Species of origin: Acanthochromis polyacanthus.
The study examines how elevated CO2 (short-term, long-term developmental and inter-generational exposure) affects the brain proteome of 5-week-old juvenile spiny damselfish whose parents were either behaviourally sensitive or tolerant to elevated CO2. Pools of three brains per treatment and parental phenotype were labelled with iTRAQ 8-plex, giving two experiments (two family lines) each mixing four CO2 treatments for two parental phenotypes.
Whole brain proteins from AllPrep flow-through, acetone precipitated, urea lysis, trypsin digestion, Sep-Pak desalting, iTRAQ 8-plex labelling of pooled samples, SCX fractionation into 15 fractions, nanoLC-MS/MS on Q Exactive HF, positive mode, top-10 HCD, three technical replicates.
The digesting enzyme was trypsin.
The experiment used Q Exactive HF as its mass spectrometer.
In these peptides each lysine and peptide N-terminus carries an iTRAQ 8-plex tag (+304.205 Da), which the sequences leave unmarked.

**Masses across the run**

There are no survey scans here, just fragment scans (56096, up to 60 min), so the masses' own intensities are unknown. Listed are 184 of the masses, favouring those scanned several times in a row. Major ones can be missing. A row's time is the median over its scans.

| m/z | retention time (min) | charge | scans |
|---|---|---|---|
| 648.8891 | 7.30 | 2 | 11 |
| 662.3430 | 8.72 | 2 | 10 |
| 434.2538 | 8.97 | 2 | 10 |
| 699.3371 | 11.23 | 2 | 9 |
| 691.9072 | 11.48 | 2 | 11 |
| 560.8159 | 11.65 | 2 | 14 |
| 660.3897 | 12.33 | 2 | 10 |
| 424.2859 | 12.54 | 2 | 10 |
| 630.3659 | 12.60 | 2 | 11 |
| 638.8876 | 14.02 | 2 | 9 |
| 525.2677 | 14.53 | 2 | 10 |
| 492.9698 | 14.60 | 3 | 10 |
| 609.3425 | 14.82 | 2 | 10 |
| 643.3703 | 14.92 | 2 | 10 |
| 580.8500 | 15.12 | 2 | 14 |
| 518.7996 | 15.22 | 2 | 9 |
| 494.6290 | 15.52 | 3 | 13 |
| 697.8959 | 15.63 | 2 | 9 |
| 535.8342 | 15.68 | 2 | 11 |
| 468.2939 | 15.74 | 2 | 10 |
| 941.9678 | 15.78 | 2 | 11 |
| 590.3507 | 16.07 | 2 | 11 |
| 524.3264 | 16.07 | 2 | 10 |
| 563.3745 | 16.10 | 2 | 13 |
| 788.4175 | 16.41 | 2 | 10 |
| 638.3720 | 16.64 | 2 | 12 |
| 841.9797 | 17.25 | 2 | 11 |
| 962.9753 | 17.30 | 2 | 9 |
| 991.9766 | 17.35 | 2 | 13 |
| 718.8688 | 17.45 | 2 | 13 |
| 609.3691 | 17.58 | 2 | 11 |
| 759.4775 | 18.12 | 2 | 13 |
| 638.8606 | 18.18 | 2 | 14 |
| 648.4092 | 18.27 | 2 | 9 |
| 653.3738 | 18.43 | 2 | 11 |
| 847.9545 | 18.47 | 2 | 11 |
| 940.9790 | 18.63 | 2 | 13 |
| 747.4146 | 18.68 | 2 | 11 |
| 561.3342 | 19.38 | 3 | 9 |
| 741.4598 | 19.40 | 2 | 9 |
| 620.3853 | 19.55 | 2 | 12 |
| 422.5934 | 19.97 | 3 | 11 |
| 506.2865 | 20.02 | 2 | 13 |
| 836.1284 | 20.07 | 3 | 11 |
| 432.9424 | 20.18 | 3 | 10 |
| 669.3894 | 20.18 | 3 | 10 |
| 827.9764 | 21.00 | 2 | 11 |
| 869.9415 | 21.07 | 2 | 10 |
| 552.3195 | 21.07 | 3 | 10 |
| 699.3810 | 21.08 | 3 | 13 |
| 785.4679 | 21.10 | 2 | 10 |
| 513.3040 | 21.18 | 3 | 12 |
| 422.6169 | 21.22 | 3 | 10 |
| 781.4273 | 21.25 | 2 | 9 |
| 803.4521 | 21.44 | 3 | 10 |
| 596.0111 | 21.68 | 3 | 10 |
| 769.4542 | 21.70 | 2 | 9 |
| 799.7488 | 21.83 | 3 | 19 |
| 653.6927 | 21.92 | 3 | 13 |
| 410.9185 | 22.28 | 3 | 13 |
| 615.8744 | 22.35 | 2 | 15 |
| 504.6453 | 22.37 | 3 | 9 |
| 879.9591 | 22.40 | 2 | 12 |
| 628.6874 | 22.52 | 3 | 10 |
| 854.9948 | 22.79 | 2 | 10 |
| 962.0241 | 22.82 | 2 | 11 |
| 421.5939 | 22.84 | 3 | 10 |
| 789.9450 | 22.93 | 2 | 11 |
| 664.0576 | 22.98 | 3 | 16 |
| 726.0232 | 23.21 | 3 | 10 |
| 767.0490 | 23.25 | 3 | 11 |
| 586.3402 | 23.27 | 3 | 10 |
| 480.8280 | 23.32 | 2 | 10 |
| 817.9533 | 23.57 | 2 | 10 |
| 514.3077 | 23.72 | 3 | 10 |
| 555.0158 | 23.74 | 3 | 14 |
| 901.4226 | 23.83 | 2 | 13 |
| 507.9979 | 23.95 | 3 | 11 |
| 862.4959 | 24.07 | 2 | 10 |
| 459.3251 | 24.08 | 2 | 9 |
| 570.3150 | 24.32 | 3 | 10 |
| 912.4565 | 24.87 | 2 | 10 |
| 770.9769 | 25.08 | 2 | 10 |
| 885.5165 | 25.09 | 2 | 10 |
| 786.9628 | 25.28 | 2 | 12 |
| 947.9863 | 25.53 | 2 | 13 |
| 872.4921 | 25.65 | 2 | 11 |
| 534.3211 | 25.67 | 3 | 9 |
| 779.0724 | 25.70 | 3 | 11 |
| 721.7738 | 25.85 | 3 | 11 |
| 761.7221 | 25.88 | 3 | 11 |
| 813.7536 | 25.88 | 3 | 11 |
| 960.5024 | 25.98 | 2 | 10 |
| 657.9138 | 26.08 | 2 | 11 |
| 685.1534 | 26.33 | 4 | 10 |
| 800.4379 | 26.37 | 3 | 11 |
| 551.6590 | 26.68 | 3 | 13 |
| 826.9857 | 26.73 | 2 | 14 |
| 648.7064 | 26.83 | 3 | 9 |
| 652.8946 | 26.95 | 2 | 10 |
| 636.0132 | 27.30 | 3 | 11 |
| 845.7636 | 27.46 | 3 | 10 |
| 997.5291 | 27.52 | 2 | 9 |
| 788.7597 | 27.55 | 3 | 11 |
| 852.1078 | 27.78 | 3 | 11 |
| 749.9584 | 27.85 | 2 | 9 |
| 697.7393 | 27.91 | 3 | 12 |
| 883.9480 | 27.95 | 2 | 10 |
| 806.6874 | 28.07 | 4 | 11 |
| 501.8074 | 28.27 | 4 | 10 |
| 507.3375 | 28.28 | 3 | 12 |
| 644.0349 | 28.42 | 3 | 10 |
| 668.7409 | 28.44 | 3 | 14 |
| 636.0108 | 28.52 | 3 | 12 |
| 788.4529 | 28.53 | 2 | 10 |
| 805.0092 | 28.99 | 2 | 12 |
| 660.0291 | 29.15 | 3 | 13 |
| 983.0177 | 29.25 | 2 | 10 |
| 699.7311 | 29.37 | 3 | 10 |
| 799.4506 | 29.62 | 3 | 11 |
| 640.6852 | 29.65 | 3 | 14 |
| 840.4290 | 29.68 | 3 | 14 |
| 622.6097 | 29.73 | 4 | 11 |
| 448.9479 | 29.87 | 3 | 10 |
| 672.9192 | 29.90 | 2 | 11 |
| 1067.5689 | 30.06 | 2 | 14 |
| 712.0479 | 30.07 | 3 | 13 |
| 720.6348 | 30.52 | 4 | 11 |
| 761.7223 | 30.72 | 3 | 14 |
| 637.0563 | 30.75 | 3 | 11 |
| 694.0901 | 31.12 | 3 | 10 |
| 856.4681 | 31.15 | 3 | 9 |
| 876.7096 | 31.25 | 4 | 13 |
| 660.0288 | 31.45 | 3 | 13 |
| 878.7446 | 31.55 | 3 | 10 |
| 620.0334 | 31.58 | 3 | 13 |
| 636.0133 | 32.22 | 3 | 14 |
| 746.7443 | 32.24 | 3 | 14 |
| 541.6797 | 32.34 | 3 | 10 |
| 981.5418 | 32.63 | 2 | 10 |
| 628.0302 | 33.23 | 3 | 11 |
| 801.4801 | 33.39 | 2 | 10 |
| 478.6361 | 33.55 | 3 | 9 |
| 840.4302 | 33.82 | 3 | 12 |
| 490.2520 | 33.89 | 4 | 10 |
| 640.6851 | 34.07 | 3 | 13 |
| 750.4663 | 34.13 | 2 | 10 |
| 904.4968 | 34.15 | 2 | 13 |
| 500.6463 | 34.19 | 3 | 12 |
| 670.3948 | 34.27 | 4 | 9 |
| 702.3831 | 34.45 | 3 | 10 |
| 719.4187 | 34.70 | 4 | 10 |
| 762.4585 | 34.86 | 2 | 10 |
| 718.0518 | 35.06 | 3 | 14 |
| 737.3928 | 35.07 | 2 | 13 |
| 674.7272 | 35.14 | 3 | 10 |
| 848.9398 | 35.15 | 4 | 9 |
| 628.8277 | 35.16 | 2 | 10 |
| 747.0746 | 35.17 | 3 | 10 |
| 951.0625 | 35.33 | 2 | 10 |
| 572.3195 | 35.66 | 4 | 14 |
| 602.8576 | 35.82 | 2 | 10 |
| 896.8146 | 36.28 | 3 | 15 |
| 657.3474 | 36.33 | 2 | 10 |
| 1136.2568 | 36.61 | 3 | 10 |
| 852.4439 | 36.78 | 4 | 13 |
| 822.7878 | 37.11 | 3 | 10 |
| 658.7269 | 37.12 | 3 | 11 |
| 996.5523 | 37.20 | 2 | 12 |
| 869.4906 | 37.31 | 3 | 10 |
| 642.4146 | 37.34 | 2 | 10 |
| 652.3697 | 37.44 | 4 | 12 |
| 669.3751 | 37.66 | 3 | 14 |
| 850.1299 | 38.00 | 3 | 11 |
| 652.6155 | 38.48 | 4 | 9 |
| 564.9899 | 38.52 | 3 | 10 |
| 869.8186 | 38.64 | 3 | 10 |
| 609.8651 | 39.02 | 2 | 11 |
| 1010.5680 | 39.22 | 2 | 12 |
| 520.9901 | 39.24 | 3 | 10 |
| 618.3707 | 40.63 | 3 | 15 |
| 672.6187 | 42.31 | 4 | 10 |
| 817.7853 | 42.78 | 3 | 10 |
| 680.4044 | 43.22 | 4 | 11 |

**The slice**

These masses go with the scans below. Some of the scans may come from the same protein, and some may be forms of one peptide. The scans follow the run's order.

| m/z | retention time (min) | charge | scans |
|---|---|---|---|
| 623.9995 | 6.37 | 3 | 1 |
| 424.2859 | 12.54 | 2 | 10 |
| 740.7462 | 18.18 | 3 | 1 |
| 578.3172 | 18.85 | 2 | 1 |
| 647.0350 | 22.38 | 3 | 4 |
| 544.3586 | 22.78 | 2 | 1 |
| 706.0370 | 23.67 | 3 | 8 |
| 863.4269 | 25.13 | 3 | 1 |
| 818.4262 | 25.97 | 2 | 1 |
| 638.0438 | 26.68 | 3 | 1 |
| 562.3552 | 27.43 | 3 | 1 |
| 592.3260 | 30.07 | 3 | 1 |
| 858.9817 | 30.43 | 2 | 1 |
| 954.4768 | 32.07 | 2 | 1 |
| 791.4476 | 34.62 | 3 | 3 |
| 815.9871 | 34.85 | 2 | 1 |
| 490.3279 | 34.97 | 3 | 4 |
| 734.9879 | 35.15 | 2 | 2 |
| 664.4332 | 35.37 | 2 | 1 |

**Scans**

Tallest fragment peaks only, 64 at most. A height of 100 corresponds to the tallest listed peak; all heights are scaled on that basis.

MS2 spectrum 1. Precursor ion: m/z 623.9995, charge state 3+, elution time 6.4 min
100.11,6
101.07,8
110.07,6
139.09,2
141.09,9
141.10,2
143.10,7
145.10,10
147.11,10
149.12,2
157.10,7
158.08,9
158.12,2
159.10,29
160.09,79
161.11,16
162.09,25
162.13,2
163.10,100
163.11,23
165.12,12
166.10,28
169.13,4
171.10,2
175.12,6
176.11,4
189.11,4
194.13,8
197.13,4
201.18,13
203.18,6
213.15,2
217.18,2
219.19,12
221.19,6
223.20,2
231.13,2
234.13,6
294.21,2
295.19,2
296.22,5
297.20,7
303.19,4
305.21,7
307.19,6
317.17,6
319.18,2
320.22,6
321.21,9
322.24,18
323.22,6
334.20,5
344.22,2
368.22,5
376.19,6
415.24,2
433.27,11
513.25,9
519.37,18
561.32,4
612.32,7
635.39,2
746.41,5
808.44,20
Fragment assignments:
* 175.12 = y1 +R
* 160.09 = y3 2+ +GS
* 376.19 = y4 +G
* 513.25 = y5 +H
* 612.32 = y6 +V
* 808.44 = y8 +PV
* 433.27 = b1 +Q
* 561.32 = b2 +Q
* 746.41 = b4 +GQ
* 101.07 = immonium Q
* 110.07 = immonium H
* 305.21 = tag ion
What it could be:
- QQGQSTQPVVHGGSR, 0.99
From: Abscission/NoCut checkpoint regulator (A0A3Q1G9D6)

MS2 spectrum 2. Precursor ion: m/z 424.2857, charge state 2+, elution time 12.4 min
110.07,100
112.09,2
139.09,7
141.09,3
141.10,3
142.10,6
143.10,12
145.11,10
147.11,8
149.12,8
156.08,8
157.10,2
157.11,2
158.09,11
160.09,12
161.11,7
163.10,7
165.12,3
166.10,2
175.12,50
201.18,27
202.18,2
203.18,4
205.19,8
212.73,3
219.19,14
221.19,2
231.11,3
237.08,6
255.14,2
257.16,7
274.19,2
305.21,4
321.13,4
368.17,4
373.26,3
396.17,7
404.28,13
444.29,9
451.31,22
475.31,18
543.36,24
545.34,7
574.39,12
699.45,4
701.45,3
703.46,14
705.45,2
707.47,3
Fragment assignments: nothing assigned
What it could be: no reliable match

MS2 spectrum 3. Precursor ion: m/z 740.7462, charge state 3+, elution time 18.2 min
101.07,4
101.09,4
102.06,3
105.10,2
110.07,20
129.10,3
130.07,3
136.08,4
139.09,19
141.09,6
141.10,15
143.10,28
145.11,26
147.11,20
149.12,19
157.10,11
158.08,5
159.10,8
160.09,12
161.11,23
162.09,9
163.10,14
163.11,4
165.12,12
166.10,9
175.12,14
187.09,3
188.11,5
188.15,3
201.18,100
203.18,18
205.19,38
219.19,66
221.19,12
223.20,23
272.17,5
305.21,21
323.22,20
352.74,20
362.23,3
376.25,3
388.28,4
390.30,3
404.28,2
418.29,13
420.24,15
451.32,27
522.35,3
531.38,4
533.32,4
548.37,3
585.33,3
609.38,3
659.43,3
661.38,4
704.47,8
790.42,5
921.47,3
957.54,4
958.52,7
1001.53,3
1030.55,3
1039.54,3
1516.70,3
Fragment assignments:
* 451.32 = y1 +K
* 522.35 = y2 +A
* 609.38 = y3 +S
* 420.24 = b1 +D
* 533.32 = b2 +L
* 661.38 = b3 +Q
* 790.42 = b4 +E
* 101.07 = immonium Q
* 102.06 = immonium E
* 305.21 = tag ion
What it could be:
- DLQEMKEESAK, 0.90
From: Solute carrier family 2 member 3a (A0A3Q1GUN2)

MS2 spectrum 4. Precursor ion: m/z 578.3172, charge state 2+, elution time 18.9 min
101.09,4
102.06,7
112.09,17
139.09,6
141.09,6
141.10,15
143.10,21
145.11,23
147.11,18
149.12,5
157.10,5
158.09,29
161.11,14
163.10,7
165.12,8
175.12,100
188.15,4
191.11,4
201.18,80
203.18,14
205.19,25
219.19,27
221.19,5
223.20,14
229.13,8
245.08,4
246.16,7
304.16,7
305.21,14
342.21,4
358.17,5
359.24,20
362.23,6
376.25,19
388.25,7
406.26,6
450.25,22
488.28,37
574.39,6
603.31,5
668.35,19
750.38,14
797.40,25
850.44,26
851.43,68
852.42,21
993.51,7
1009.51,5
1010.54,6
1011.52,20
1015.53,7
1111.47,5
Fragment assignments:
* 175.12 = y1 +R
* 246.16 = y2 +A
* 359.24 = y3 +I
* 488.28 = y4 +E
* 603.31 = y5 +D
* 750.38 = y6 +F
* 406.26 = b1 +T
* 668.35 = b3 +FD
* 797.40 = b4 +E
* 158.09 = y1-NH3
* 229.13 = y2-NH3
* 342.21 = y3-NH3
* 102.06 = immonium E
* 112.09 = immonium R-NH3
* 305.21 = tag ion
What it could be:
- TFDEIAR, 0.99
From: Solute carrier family 2 member 3a (A0A3Q1GUN2)

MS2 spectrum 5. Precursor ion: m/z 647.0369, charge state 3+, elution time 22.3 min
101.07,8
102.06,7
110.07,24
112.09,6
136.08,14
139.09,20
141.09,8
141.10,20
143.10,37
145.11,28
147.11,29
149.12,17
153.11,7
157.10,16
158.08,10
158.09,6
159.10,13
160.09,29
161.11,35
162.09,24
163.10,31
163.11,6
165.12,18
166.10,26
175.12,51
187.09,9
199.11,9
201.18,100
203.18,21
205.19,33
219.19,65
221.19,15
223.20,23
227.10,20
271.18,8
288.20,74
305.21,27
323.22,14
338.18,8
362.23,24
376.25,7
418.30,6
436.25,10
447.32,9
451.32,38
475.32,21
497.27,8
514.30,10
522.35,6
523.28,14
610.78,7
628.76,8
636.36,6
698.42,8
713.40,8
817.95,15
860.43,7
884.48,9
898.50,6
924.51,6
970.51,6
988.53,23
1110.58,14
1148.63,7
Fragment assignments:
* 175.12 = y1 +R
* 288.20 = y2 +L
* 514.30 = y4 +PE
* 698.42 = y6 +AI
* 884.48 = y8 +GE
* 1110.58 = y10 +PE
* 362.23 = b1 +G
* 475.32 = b2 +I
* 713.40 = b11 2+
* 158.09 = y1-NH3
* 271.18 = y2-NH3
* 497.27 = y4-NH3
* 817.95 = b13-NH3 2+
* 447.32 = a2
* 102.06 = immonium E
* 112.09 = immonium R-NH3
* 305.21 = tag ion
What it could be:
- GIPTRPEGEAIPELR, 0.99
From: Amyloid-beta A4 protein (A0A3Q1G5A3)

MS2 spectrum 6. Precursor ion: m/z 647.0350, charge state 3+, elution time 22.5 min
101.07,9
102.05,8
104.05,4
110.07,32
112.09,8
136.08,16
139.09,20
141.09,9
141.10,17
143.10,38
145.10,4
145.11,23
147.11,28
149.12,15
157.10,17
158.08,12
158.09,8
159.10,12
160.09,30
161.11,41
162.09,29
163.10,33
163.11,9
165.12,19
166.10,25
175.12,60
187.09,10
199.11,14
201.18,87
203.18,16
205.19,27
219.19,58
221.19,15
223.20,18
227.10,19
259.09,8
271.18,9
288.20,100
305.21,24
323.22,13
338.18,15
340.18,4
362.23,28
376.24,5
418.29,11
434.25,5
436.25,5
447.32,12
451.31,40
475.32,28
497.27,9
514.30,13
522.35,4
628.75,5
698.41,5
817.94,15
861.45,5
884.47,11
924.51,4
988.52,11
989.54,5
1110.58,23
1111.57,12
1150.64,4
The same precursor as scan 5 and at about the same time. Shared peaks include scan 5's b1, b2, y1, y2, y4, y6, y8 and y10.
Fragment assignments:
* 175.12 = y1 +R
* 288.20 = y2 +L
* 514.30 = y4 +PE
* 698.41 = y6 +AI
* 884.47 = y8 +GE
* 1110.58 = y10 +PE
* 362.23 = b1 +G
* 475.32 = b2 +I
* 158.09 = y1-NH3
* 271.18 = y2-NH3
* 497.27 = y4-NH3
* 817.94 = b13-NH3 2+
* 447.32 = a2
* 340.18 = internal IPE
* 102.05 = immonium E
* 112.09 = immonium R-NH3
* 305.21 = tag ion
What it could be:
- GIPTRPEGEAIPELR, 0.99
From: Amyloid-beta A4 protein (A0A3Q1G5A3)

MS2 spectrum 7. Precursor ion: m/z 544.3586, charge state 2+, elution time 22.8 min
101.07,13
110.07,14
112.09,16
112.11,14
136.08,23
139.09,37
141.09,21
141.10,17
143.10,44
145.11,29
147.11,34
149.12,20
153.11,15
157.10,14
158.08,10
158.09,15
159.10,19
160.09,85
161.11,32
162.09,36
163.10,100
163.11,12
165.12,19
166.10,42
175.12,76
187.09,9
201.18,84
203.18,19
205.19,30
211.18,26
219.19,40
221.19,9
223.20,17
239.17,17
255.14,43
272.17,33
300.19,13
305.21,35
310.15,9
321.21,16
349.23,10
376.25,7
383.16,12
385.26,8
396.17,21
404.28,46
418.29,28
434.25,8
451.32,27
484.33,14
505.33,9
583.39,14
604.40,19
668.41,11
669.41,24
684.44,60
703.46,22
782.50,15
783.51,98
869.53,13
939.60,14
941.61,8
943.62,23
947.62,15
Fragment assignments:
* 175.12 = y1 +R
* 272.17 = y2 +P
* 385.26 = y3 +I
* 484.33 = y4 +V
* 583.39 = y5 +V
* 684.44 = y6 +T
* 404.28 = b1 +V
* 505.33 = b2 +T
* 604.40 = b3 +V
* 703.46 = b4 +V
* 158.09 = y1-NH3
* 255.14 = y2-NH3
* 300.19 = internal TVV
* 112.09 = immonium R-NH3
* 305.21 = tag ion
What it could be:
- VTVVIPR, 0.99
From: Reelin (A0A3Q1G868)

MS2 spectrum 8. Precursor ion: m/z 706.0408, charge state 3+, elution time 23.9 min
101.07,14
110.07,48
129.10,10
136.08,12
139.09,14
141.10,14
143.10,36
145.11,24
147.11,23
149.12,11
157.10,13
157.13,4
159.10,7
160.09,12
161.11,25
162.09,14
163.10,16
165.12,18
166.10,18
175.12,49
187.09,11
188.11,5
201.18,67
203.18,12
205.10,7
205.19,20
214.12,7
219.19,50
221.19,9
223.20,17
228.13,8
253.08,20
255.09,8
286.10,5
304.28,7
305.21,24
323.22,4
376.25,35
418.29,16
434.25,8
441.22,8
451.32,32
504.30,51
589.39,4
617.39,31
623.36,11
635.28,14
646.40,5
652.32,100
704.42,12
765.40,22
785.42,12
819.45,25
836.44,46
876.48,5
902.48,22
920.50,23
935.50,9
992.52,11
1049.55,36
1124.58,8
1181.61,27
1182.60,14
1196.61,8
Fragment assignments:
* 175.12 = y1 +R
* 441.22 = y3 +HE
* 652.32 = y5 +PN
* 765.40 = y6 +L
* 836.44 = y7 +A
* 935.50 = y8 +V
* 992.52 = y9 +G
* 1049.55 = y10 +G
* 1196.61 = y11 +F
* 376.25 = b1 +A
* 504.30 = b2 +Q
* 617.39 = b3 +I
* 704.42 = b4 +S
* 819.45 = b5 +D
* 920.50 = b6 +T
* 1124.58 = b8 +FG
* 1181.61 = b9 +G
* 635.28 = y5-NH3
* 902.48 = b6-H2O
* 589.39 = a3
* 129.10 = internal GV-CO
* 157.10 = internal GV
* 205.10 = internal FG
* 214.12 = internal GGV
* 228.13 = internal GVA
* 101.07 = immonium Q
* 110.07 = immonium H
* 305.21 = tag ion
What it could be:
- AQISDTFGGVALPNHER, 0.99
From: Reelin (A0A3Q1G868)

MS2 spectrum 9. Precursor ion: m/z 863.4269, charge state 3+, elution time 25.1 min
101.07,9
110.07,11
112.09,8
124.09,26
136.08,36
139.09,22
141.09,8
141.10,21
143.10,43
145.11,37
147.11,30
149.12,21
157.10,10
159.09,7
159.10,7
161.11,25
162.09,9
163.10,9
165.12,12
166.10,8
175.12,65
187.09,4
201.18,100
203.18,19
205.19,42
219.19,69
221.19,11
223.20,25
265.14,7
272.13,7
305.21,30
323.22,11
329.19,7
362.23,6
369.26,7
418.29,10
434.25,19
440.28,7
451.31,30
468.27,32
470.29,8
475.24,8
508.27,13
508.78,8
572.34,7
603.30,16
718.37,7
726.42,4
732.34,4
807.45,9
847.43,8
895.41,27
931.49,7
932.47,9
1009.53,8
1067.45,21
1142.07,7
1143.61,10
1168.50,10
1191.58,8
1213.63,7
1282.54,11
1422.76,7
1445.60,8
Fragment assignments:
* 175.12 = y1 +R
* 475.24 = y3 +WN
* 603.30 = y4 +Q
* 732.34 = y5 +E
* 895.41 = y6 +Y
* 1067.45 = y8 +GD
* 1168.50 = y9 +T
* 1282.54 = y10 +N
* 1445.60 = y11 +Y
* 434.25 = b1 +E
* 572.34 = b7 2+
* 847.43 = b12 2+
* 272.13 = y2-NH3
* 101.07 = immonium Q
* 112.09 = immonium R-NH3
* 136.08 = immonium Y
* 159.09 = immonium W
* 305.21 = tag ion
What it could be:
- ELREPTIYNTGDYEQWNR, 0.99
From: Reelin (A0A3Q1G868)

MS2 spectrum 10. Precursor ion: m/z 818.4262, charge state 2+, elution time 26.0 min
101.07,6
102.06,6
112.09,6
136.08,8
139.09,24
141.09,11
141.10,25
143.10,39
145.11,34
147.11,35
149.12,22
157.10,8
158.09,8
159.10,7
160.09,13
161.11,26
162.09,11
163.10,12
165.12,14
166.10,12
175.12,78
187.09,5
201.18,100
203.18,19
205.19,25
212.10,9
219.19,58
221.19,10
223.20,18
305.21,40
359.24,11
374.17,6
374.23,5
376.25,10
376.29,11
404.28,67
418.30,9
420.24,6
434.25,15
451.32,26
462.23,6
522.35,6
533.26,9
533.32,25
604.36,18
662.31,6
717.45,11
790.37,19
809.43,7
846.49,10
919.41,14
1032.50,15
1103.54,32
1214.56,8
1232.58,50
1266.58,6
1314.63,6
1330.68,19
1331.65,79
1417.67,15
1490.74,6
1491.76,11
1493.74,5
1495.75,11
Fragment assignments:
* 175.12 = y1 +R
* 462.23 = y4 +ASE
* 662.31 = y6 +EA
* 790.37 = y7 +Q
* 919.41 = y8 +E
* 1032.50 = y9 +L
* 1103.54 = y10 +A
* 1232.58 = y11 +E
* 404.28 = b1 +V
* 533.32 = b2 +E
* 604.36 = b3 +A
* 717.45 = b4 +L
* 846.49 = b5 +E
* 158.09 = y1-NH3
* 374.17 = y3-NH3
* 1214.56 = y11-H2O
* 376.29 = a1
* 809.43 = precursor-H2O 2+
* 101.07 = immonium Q
* 102.06 = immonium E
* 112.09 = immonium R-NH3
* 305.21 = tag ion
What it could be:
- VEALEQEAASER, 0.99
From: Amyloid-beta A4 protein (A0A3Q1G5A3)

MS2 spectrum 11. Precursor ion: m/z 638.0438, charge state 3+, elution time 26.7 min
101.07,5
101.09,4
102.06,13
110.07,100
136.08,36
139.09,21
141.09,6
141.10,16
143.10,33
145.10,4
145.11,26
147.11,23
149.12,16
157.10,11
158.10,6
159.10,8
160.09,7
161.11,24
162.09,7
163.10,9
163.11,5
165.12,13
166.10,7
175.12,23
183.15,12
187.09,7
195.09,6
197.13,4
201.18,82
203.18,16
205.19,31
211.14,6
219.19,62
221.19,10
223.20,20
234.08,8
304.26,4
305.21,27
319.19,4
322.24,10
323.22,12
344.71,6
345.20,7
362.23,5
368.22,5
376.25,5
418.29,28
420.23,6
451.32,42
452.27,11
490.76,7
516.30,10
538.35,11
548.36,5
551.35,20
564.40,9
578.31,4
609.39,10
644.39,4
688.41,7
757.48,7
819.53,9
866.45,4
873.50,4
Fragment assignments:
* 451.32 = y1 +K
* 538.35 = y2 +S
* 609.39 = y3 +A
* 819.53 = y5 +PL
* 551.35 = b2 +FV
* 688.41 = b3 +H
* 344.71 = b3 2+
* 490.76 = b5 2+ +YE
* 102.06 = immonium E
* 110.07 = immonium H
* 136.08 = immonium Y
* 305.21 = tag ion
What it could be:
- FVHYELPLASK, 0.99
From: Reelin (A0A3Q1G868)

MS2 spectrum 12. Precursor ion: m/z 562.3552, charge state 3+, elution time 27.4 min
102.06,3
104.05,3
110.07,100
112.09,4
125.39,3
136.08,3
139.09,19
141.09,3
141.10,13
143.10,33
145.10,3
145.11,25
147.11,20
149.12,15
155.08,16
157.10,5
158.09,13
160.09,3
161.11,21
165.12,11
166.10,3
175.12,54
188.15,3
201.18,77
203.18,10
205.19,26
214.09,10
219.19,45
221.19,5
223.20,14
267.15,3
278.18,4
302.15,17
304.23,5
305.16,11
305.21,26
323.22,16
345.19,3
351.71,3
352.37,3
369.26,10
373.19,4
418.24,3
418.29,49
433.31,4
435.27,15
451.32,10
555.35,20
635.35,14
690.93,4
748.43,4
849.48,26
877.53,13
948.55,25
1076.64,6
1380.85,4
Fragment assignments:
* 175.12 = y1 +R
* 435.27 = y3 +LF
* 635.35 = y5 +AE
* 748.43 = y6 +I
* 849.48 = y7 +T
* 948.55 = y8 +V
* 369.26 = b1 2+ +K
* 158.09 = y1-NH3
* 305.16 = y2-NH3
* 102.06 = immonium E
* 112.09 = immonium R-NH3
* 305.21 = tag ion
What it could be:
- KVTIAELFR, 0.99
From: Solute carrier family 2 member 3a (A0A3Q1GUN2)

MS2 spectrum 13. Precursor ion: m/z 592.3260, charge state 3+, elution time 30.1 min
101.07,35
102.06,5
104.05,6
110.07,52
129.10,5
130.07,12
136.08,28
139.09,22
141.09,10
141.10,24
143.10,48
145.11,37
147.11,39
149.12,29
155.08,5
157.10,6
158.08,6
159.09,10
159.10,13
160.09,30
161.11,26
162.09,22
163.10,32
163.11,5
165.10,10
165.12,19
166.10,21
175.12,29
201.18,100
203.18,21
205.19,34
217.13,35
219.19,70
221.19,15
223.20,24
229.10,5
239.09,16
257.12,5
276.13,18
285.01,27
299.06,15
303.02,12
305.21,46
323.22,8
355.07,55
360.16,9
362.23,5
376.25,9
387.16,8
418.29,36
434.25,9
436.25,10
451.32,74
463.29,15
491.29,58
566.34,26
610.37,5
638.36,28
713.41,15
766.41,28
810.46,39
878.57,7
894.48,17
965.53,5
Fragment assignments:
* 451.32 = y1 +K
* 566.34 = y2 +D
* 713.41 = y3 +F
* 810.46 = y4 +P
* 491.29 = b1 +W
* 638.36 = b2 +F
* 766.41 = b3 +Q
* 894.48 = b4 +Q
* 463.29 = a1
* 610.37 = a2
* 360.16 = internal PFD
* 101.07 = immonium Q
* 159.09 = immonium W
* 305.21 = tag ion
What it could be:
- WFQQAPFDK, 0.99
From: Reelin (A0A3Q1G868)

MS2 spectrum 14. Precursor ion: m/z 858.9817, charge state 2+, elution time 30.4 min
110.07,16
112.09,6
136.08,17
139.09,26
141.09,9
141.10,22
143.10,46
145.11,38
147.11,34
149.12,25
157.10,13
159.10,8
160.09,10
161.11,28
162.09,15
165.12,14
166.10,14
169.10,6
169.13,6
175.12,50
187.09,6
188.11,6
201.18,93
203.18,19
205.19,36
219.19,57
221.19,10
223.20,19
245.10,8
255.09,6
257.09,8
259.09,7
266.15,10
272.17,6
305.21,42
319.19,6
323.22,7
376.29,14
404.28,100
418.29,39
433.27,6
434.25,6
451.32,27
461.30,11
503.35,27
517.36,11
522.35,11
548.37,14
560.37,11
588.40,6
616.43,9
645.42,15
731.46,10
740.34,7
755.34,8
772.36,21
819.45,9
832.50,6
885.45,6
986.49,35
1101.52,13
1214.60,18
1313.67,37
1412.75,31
Fragment assignments:
* 175.12 = y1 +R
* 772.36 = y6
* 885.45 = y7 +L
* 986.49 = y8 +T
* 1101.52 = y9 +D
* 1214.60 = y10 +L
* 1313.67 = y11 +V
* 404.28 = b1 +V
* 503.35 = b2 +V
* 616.43 = b3 +L
* 731.46 = b4 +D
* 832.50 = b5 +T
* 755.34 = y6-NH3
* 376.29 = a1
* 112.09 = immonium R-NH3
* 136.08 = immonium Y
* 305.21 = tag ion
What it could be:
- VVLDTLPYSSYR, 0.90
From: Reelin (A0A3Q1G868)

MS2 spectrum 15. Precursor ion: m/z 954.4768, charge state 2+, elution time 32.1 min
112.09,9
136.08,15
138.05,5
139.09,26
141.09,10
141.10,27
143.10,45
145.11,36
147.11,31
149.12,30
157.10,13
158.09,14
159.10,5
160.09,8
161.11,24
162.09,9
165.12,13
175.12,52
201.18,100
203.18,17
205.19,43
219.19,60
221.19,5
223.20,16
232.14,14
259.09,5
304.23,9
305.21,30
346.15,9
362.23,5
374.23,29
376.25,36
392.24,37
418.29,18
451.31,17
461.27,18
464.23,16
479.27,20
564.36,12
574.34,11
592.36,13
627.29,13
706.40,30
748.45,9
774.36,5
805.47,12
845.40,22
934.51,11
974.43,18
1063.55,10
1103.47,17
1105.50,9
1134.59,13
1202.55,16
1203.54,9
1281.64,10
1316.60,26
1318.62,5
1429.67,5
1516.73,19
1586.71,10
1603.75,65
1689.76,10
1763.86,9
Fragment assignments:
* 175.12 = y1 +R
* 232.14 = y2 +G
* 464.23 = y4 +TM
* 627.29 = y5 +Y
* 774.36 = y6 +F
* 845.40 = y7 +A
* 974.43 = y8 +E
* 1103.47 = y9 +E
* 1202.55 = y10 +V
* 1316.60 = y11 +N
* 1429.67 = y12 +L
* 392.24 = b1 +S
* 479.27 = b2 +S
* 592.36 = b3 +L
* 706.40 = b4 +N
* 805.47 = b5 +V
* 934.51 = b6 +E
* 1063.55 = b7 +E
* 1134.59 = b8 +A
* 1281.64 = b9 +F
* 158.09 = y1-NH3
* 346.15 = y3-NH3
* 461.27 = b2-H2O
* 574.34 = b3-H2O
* 564.36 = a3
* 112.09 = immonium R-NH3
* 136.08 = immonium Y
* 305.21 = tag ion
What it could be:
- SSLNVEEAFYTMGR, 0.99
From: small monomeric GTPase (A0A3Q1FCI6)

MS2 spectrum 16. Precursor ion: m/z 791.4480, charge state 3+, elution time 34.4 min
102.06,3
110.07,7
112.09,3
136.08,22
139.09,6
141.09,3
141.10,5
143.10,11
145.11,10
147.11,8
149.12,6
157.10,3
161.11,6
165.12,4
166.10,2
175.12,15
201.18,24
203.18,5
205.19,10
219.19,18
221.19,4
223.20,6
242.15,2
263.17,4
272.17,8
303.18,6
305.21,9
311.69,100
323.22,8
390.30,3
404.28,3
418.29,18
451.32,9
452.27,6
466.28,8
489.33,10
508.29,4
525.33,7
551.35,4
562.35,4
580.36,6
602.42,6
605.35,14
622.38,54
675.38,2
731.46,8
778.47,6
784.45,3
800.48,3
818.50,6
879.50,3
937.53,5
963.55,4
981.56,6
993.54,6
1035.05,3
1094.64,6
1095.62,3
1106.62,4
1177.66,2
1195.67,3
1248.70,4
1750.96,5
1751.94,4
Fragment assignments:
* 175.12 = y1 +R
* 272.17 = y2 +P
* 525.33 = y4 +PR
* 263.17 = y4 2+
* 622.38 = y5 +P
* 311.69 = y5 2+
* 993.54 = y8 +QQD
* 1106.62 = y9 +L
* 1177.66 = y10 +A
* 418.29 = b1 +L
* 489.33 = b2 +A
* 602.42 = b3 +L
* 731.46 = b4 +E
* 818.50 = b5 +S
* 981.56 = b6 +Y
* 1094.64 = b7 +L
* 1195.67 = b8 +T
* 1750.96 = b13
* 508.29 = y4-NH3
* 605.35 = y5-NH3
* 303.18 = y5-NH3 2+
* 800.48 = b5-H2O
* 963.55 = b6-H2O
* 1248.70 = b9-H2O
* 390.30 = a1
* 242.15 = internal LQ
* 102.06 = immonium E
* 112.09 = immonium R-NH3
* 136.08 = immonium Y
What it could be:
- LALESYLTALQQDPPRPR, 0.99
From: Amyloid-beta A4 protein (A0A3Q1G5A3)

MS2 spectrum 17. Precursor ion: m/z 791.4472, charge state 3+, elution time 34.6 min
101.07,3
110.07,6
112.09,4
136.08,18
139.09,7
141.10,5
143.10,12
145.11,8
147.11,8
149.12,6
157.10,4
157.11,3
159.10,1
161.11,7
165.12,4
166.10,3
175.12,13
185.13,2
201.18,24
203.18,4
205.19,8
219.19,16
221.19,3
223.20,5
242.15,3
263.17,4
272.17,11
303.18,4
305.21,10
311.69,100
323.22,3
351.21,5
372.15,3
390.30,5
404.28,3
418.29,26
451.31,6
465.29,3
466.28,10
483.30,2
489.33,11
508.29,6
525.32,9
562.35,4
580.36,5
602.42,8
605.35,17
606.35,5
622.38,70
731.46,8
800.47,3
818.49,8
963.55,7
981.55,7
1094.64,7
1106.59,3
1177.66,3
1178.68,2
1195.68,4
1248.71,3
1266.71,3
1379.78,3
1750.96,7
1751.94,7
Same precursor as scan 16 and at about the same time. The peaks in common include scan 16's b8, b13, y1, y2, y4, y4 2+, y5 and y5 2+.
Fragment assignments:
* 175.12 = y1 +R
* 272.17 = y2 +P
* 525.32 = y4 +PR
* 263.17 = y4 2+
* 622.38 = y5 +P
* 311.69 = y5 2+
* 1106.59 = y9
* 418.29 = b1 +L
* 489.33 = b2 +A
* 602.42 = b3 +L
* 731.46 = b4 +E
* 818.49 = b5 +S
* 981.55 = b6 +Y
* 1094.64 = b7 +L
* 1195.68 = b8 +T
* 1266.71 = b9 +A
* 1750.96 = b13
* 157.11 = y1-H2O
* 508.29 = y4-NH3
* 605.35 = y5-NH3
* 303.18 = y5-NH3 2+
* 800.47 = b5-H2O
* 963.55 = b6-H2O
* 1248.71 = b9-H2O
* 390.30 = a1
* 185.13 = internal AL
* 242.15 = internal LQ
* 351.21 = internal PPR
* 372.15 = internal QQD
* 101.07 = immonium Q
* 112.09 = immonium R-NH3
* 136.08 = immonium Y
What it could be:
- LALESYLTALQQDPPRPR, 0.99
From: Amyloid-beta A4 protein (A0A3Q1G5A3)

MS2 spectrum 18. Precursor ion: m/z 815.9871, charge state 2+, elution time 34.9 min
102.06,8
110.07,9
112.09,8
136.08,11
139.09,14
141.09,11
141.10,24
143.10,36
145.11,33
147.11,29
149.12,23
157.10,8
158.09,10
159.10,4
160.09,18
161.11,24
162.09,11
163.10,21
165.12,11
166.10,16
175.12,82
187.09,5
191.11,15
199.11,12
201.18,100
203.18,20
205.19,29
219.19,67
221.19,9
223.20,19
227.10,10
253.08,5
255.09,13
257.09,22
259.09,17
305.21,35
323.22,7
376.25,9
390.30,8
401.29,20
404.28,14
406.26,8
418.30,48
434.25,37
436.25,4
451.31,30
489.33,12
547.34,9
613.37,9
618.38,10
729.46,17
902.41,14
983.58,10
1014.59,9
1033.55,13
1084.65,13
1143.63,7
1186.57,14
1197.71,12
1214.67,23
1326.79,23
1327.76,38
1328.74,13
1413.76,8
Fragment assignments:
* 175.12 = y1 +R
* 401.29 = y3 +II
* 613.37 = y5 +PD
* 983.58 = y9
* 1084.65 = y10 +T
* 1197.71 = y11 +L
* 434.25 = b1 +E
* 547.34 = b2 +L
* 158.09 = y1-NH3
* 406.26 = a1
* 102.06 = immonium E
* 112.09 = immonium R-NH3
* 305.21 = tag ion
What it could be:
- ELTAVSLPDIIR, 0.99
From: Signal transducer and activator of transcription (A0A3Q1EBJ4)

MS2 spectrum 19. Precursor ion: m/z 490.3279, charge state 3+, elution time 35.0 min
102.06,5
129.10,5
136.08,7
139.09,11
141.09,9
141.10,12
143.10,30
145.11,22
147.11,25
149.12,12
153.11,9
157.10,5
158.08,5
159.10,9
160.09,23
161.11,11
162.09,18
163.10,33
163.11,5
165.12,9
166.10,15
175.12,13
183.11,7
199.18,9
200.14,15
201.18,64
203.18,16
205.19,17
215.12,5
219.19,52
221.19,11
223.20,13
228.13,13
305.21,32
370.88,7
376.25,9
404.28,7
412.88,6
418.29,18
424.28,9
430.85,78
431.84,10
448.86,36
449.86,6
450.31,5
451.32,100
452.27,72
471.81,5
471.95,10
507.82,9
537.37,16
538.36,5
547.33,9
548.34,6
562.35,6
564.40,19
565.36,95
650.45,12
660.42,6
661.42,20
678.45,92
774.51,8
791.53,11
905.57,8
Fragment assignments:
* 451.32 = y1 +K
* 564.40 = y2 +L
* 452.27 = b1 +F
* 565.36 = b2 +L
* 678.45 = b3 +L
* 791.53 = b4 +I
* 905.57 = b5 +N
* 661.42 = y3-NH3
* 774.51 = y4-NH3
* 424.28 = a1
* 537.37 = a2
* 650.45 = a3
* 305.21 = tag ion
What it could be:
- FLLINLK, 0.98
From: Solute carrier family 2 member 3a (A0A3Q1GUN2)

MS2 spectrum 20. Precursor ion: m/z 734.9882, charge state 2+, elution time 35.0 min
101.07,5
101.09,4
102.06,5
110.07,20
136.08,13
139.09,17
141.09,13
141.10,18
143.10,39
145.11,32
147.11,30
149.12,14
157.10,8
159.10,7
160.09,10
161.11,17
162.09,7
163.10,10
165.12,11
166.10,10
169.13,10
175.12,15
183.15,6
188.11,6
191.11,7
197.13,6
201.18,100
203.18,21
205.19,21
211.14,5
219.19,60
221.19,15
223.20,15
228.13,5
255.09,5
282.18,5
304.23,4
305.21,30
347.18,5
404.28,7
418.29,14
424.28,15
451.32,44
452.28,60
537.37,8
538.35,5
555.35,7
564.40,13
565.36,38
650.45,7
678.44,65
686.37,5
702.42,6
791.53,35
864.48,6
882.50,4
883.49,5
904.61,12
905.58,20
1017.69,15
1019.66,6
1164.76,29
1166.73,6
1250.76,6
The same neutral mass as scan 19, at another charge and at about the same time. Shared peaks include scan 19's b1, b2, b3, b4, b5, y1 and y2.
Fragment assignments:
* 451.32 = y1 +K
* 564.40 = y2 +L
* 904.61 = y5 +LIN
* 1017.69 = y6 +L
* 452.28 = b1 +F
* 565.36 = b2 +L
* 678.44 = b3 +L
* 791.53 = b4 +I
* 905.58 = b5 +N
* 424.28 = a1
* 537.37 = a2
* 650.45 = a3
* 305.21 = tag ion
What it could be:
- FLLINLK, 0.99
From: Solute carrier family 2 member 3a (A0A3Q1GUN2)

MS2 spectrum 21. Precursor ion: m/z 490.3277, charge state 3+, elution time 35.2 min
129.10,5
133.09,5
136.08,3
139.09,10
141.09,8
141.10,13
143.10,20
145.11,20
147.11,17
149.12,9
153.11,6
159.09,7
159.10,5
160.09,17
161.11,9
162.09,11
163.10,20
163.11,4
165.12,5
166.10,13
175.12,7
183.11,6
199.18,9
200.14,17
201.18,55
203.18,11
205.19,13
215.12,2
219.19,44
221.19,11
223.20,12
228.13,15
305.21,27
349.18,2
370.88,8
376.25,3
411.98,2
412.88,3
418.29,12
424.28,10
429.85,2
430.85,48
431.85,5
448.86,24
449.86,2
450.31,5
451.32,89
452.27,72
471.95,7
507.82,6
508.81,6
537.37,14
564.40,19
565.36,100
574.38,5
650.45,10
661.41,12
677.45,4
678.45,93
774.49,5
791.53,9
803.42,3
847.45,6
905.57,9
Same neutral mass as scan 20, in a different charge state and at about the same time. Shared peaks include that scan's b2, b3, b4, b5, y1 and y2.
Fragment assignments:
* 451.32 = y1 +K
* 564.40 = y2 +L
* 565.36 = b2 +FL
* 678.45 = b3 +L
* 791.53 = b4 +I
* 905.57 = b5 +N
* 661.41 = y3-NH3
* 774.49 = y4-NH3
* 424.28 = a1
* 537.37 = a2
* 650.45 = a3
* 200.14 = internal IN-CO
* 228.13 = internal IN
* 305.21 = tag ion
What it could be:
- FLLINLK, 0.99
From: Solute carrier family 2 member 3a (A0A3Q1GUN2)

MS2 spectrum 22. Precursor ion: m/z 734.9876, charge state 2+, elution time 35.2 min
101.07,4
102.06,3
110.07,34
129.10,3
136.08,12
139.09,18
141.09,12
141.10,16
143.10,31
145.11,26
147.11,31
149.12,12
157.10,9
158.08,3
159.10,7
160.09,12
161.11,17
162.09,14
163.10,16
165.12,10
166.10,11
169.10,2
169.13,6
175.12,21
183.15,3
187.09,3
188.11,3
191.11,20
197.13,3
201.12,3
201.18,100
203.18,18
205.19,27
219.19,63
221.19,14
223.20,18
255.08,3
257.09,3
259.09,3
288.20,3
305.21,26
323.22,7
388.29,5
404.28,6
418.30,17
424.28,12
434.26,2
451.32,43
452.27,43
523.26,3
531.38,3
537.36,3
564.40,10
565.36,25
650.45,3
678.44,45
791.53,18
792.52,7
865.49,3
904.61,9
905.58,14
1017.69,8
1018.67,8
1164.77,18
Same neutral mass as scan 21, at another charge and at about the same time. Shared peaks include scan 21's b2, b3, b4, b5, y1 and y2.
Fragment assignments:
* 451.32 = y1 +K
* 564.40 = y2 +L
* 904.61 = y5 +LIN
* 1017.69 = y6 +L
* 452.27 = b1 +F
* 565.36 = b2 +L
* 678.44 = b3 +L
* 791.53 = b4 +I
* 905.58 = b5 +N
* 424.28 = a1
* 537.36 = a2
* 650.45 = a3
* 305.21 = tag ion
What it could be:
- FLLINLK, 0.98
From: Solute carrier family 2 member 3a (A0A3Q1GUN2)

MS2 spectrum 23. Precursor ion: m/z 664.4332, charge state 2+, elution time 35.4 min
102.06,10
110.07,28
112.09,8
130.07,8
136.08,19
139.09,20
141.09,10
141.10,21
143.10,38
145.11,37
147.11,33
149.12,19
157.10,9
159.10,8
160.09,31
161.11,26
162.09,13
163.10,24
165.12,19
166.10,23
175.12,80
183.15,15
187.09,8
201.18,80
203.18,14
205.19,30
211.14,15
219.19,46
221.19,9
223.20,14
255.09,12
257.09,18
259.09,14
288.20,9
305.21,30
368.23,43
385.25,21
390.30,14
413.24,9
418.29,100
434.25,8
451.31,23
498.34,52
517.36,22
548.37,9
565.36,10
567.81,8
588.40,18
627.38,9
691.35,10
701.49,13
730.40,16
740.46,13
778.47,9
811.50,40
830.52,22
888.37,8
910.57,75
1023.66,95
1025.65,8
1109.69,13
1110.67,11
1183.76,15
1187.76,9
Fragment assignments:
* 175.12 = y1 +R
* 288.20 = y2 +L
* 385.25 = y3 +P
* 498.34 = y4 +I
* 627.38 = y5 +E
* 740.46 = y6 +L
* 811.50 = y7 +A
* 910.57 = y8 +V
* 418.29 = b1 +L
* 517.36 = b2 +V
* 588.40 = b3 +A
* 701.49 = b4 +L
* 830.52 = b5 +E
* 368.23 = y3-NH3
* 390.30 = a1
* 413.24 = internal VALE
* 102.06 = immonium E
* 112.09 = immonium R-NH3
* 305.21 = tag ion
What it could be:
- LVALEIPLR, 0.99
From: Reelin (A0A3Q1G868)

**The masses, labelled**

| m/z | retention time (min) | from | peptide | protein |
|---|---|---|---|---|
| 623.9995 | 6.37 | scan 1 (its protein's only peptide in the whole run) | QQGQSTQPVVHGGSR | Abscission/NoCut checkpoint regulator (A0A3Q1G9D6) (rests on one peptide) |
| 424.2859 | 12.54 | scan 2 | unknown | - |
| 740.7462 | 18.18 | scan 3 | DLQEMKEESAK | Solute carrier family 2 member 3a (A0A3Q1GUN2) |
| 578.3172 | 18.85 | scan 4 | TFDEIAR | Solute carrier family 2 member 3a (A0A3Q1GUN2) |
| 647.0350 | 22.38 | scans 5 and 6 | GIPTRPEGEAIPELR | Amyloid-beta A4 protein (A0A3Q1G5A3) |
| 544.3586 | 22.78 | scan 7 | VTVVIPR | Reelin (A0A3Q1G868) |
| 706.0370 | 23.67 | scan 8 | AQISDTFGGVALPNHER | Reelin (A0A3Q1G868) |
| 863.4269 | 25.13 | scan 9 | ELREPTIYNTGDYEQWNR | Reelin (A0A3Q1G868) |
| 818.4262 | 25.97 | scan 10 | VEALEQEAASER | Amyloid-beta A4 protein (A0A3Q1G5A3) |
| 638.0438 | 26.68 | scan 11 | FVHYELPLASK | Reelin (A0A3Q1G868) |
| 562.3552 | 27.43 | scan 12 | KVTIAELFR | Solute carrier family 2 member 3a (A0A3Q1GUN2) |
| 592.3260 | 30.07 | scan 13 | WFQQAPFDK | Reelin (A0A3Q1G868) |
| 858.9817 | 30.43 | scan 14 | VVLDTLPYSSYR | Reelin (A0A3Q1G868) |
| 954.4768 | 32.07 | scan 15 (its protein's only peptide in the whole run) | SSLNVEEAFYTMGR | small monomeric GTPase (A0A3Q1FCI6) (rests on one peptide) |
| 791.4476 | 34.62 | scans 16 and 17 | LALESYLTALQQDPPRPR | Amyloid-beta A4 protein (A0A3Q1G5A3) |
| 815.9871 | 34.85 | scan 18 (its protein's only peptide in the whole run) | ELTAVSLPDIIR | Signal transducer and activator of transcription (A0A3Q1EBJ4) (rests on one peptide) |
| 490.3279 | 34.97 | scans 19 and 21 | FLLINLK | Solute carrier family 2 member 3a (A0A3Q1GUN2) |
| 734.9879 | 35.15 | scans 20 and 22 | FLLINLK | Solute carrier family 2 member 3a (A0A3Q1GUN2) |
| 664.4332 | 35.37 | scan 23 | LVALEIPLR | Reelin (A0A3Q1G868) |

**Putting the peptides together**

- Scans 3, 4, 12, 19, 20, 21 and 22: 4 peptides of Solute carrier family 2 member 3a (A0A3Q1GUN2). These scans cover residues 151-157, 178-188, 194-202 and 396-402 of its 481 residues.
- Scans 5, 6, 10, 16 and 17: 3 peptides of Amyloid-beta A4 protein (A0A3Q1G5A3). These scans cover residues 455-466, 487-504 and 662-676 of its 776 residues.
- Scans 7, 8, 9, 11, 13, 14 and 23: 7 peptides of Reelin (A0A3Q1G868). These scans cover residues 519-530, 1174-1184, 1349-1373, 2266-2274, 2449-2457 and 2658-2674 of its 3447 residues.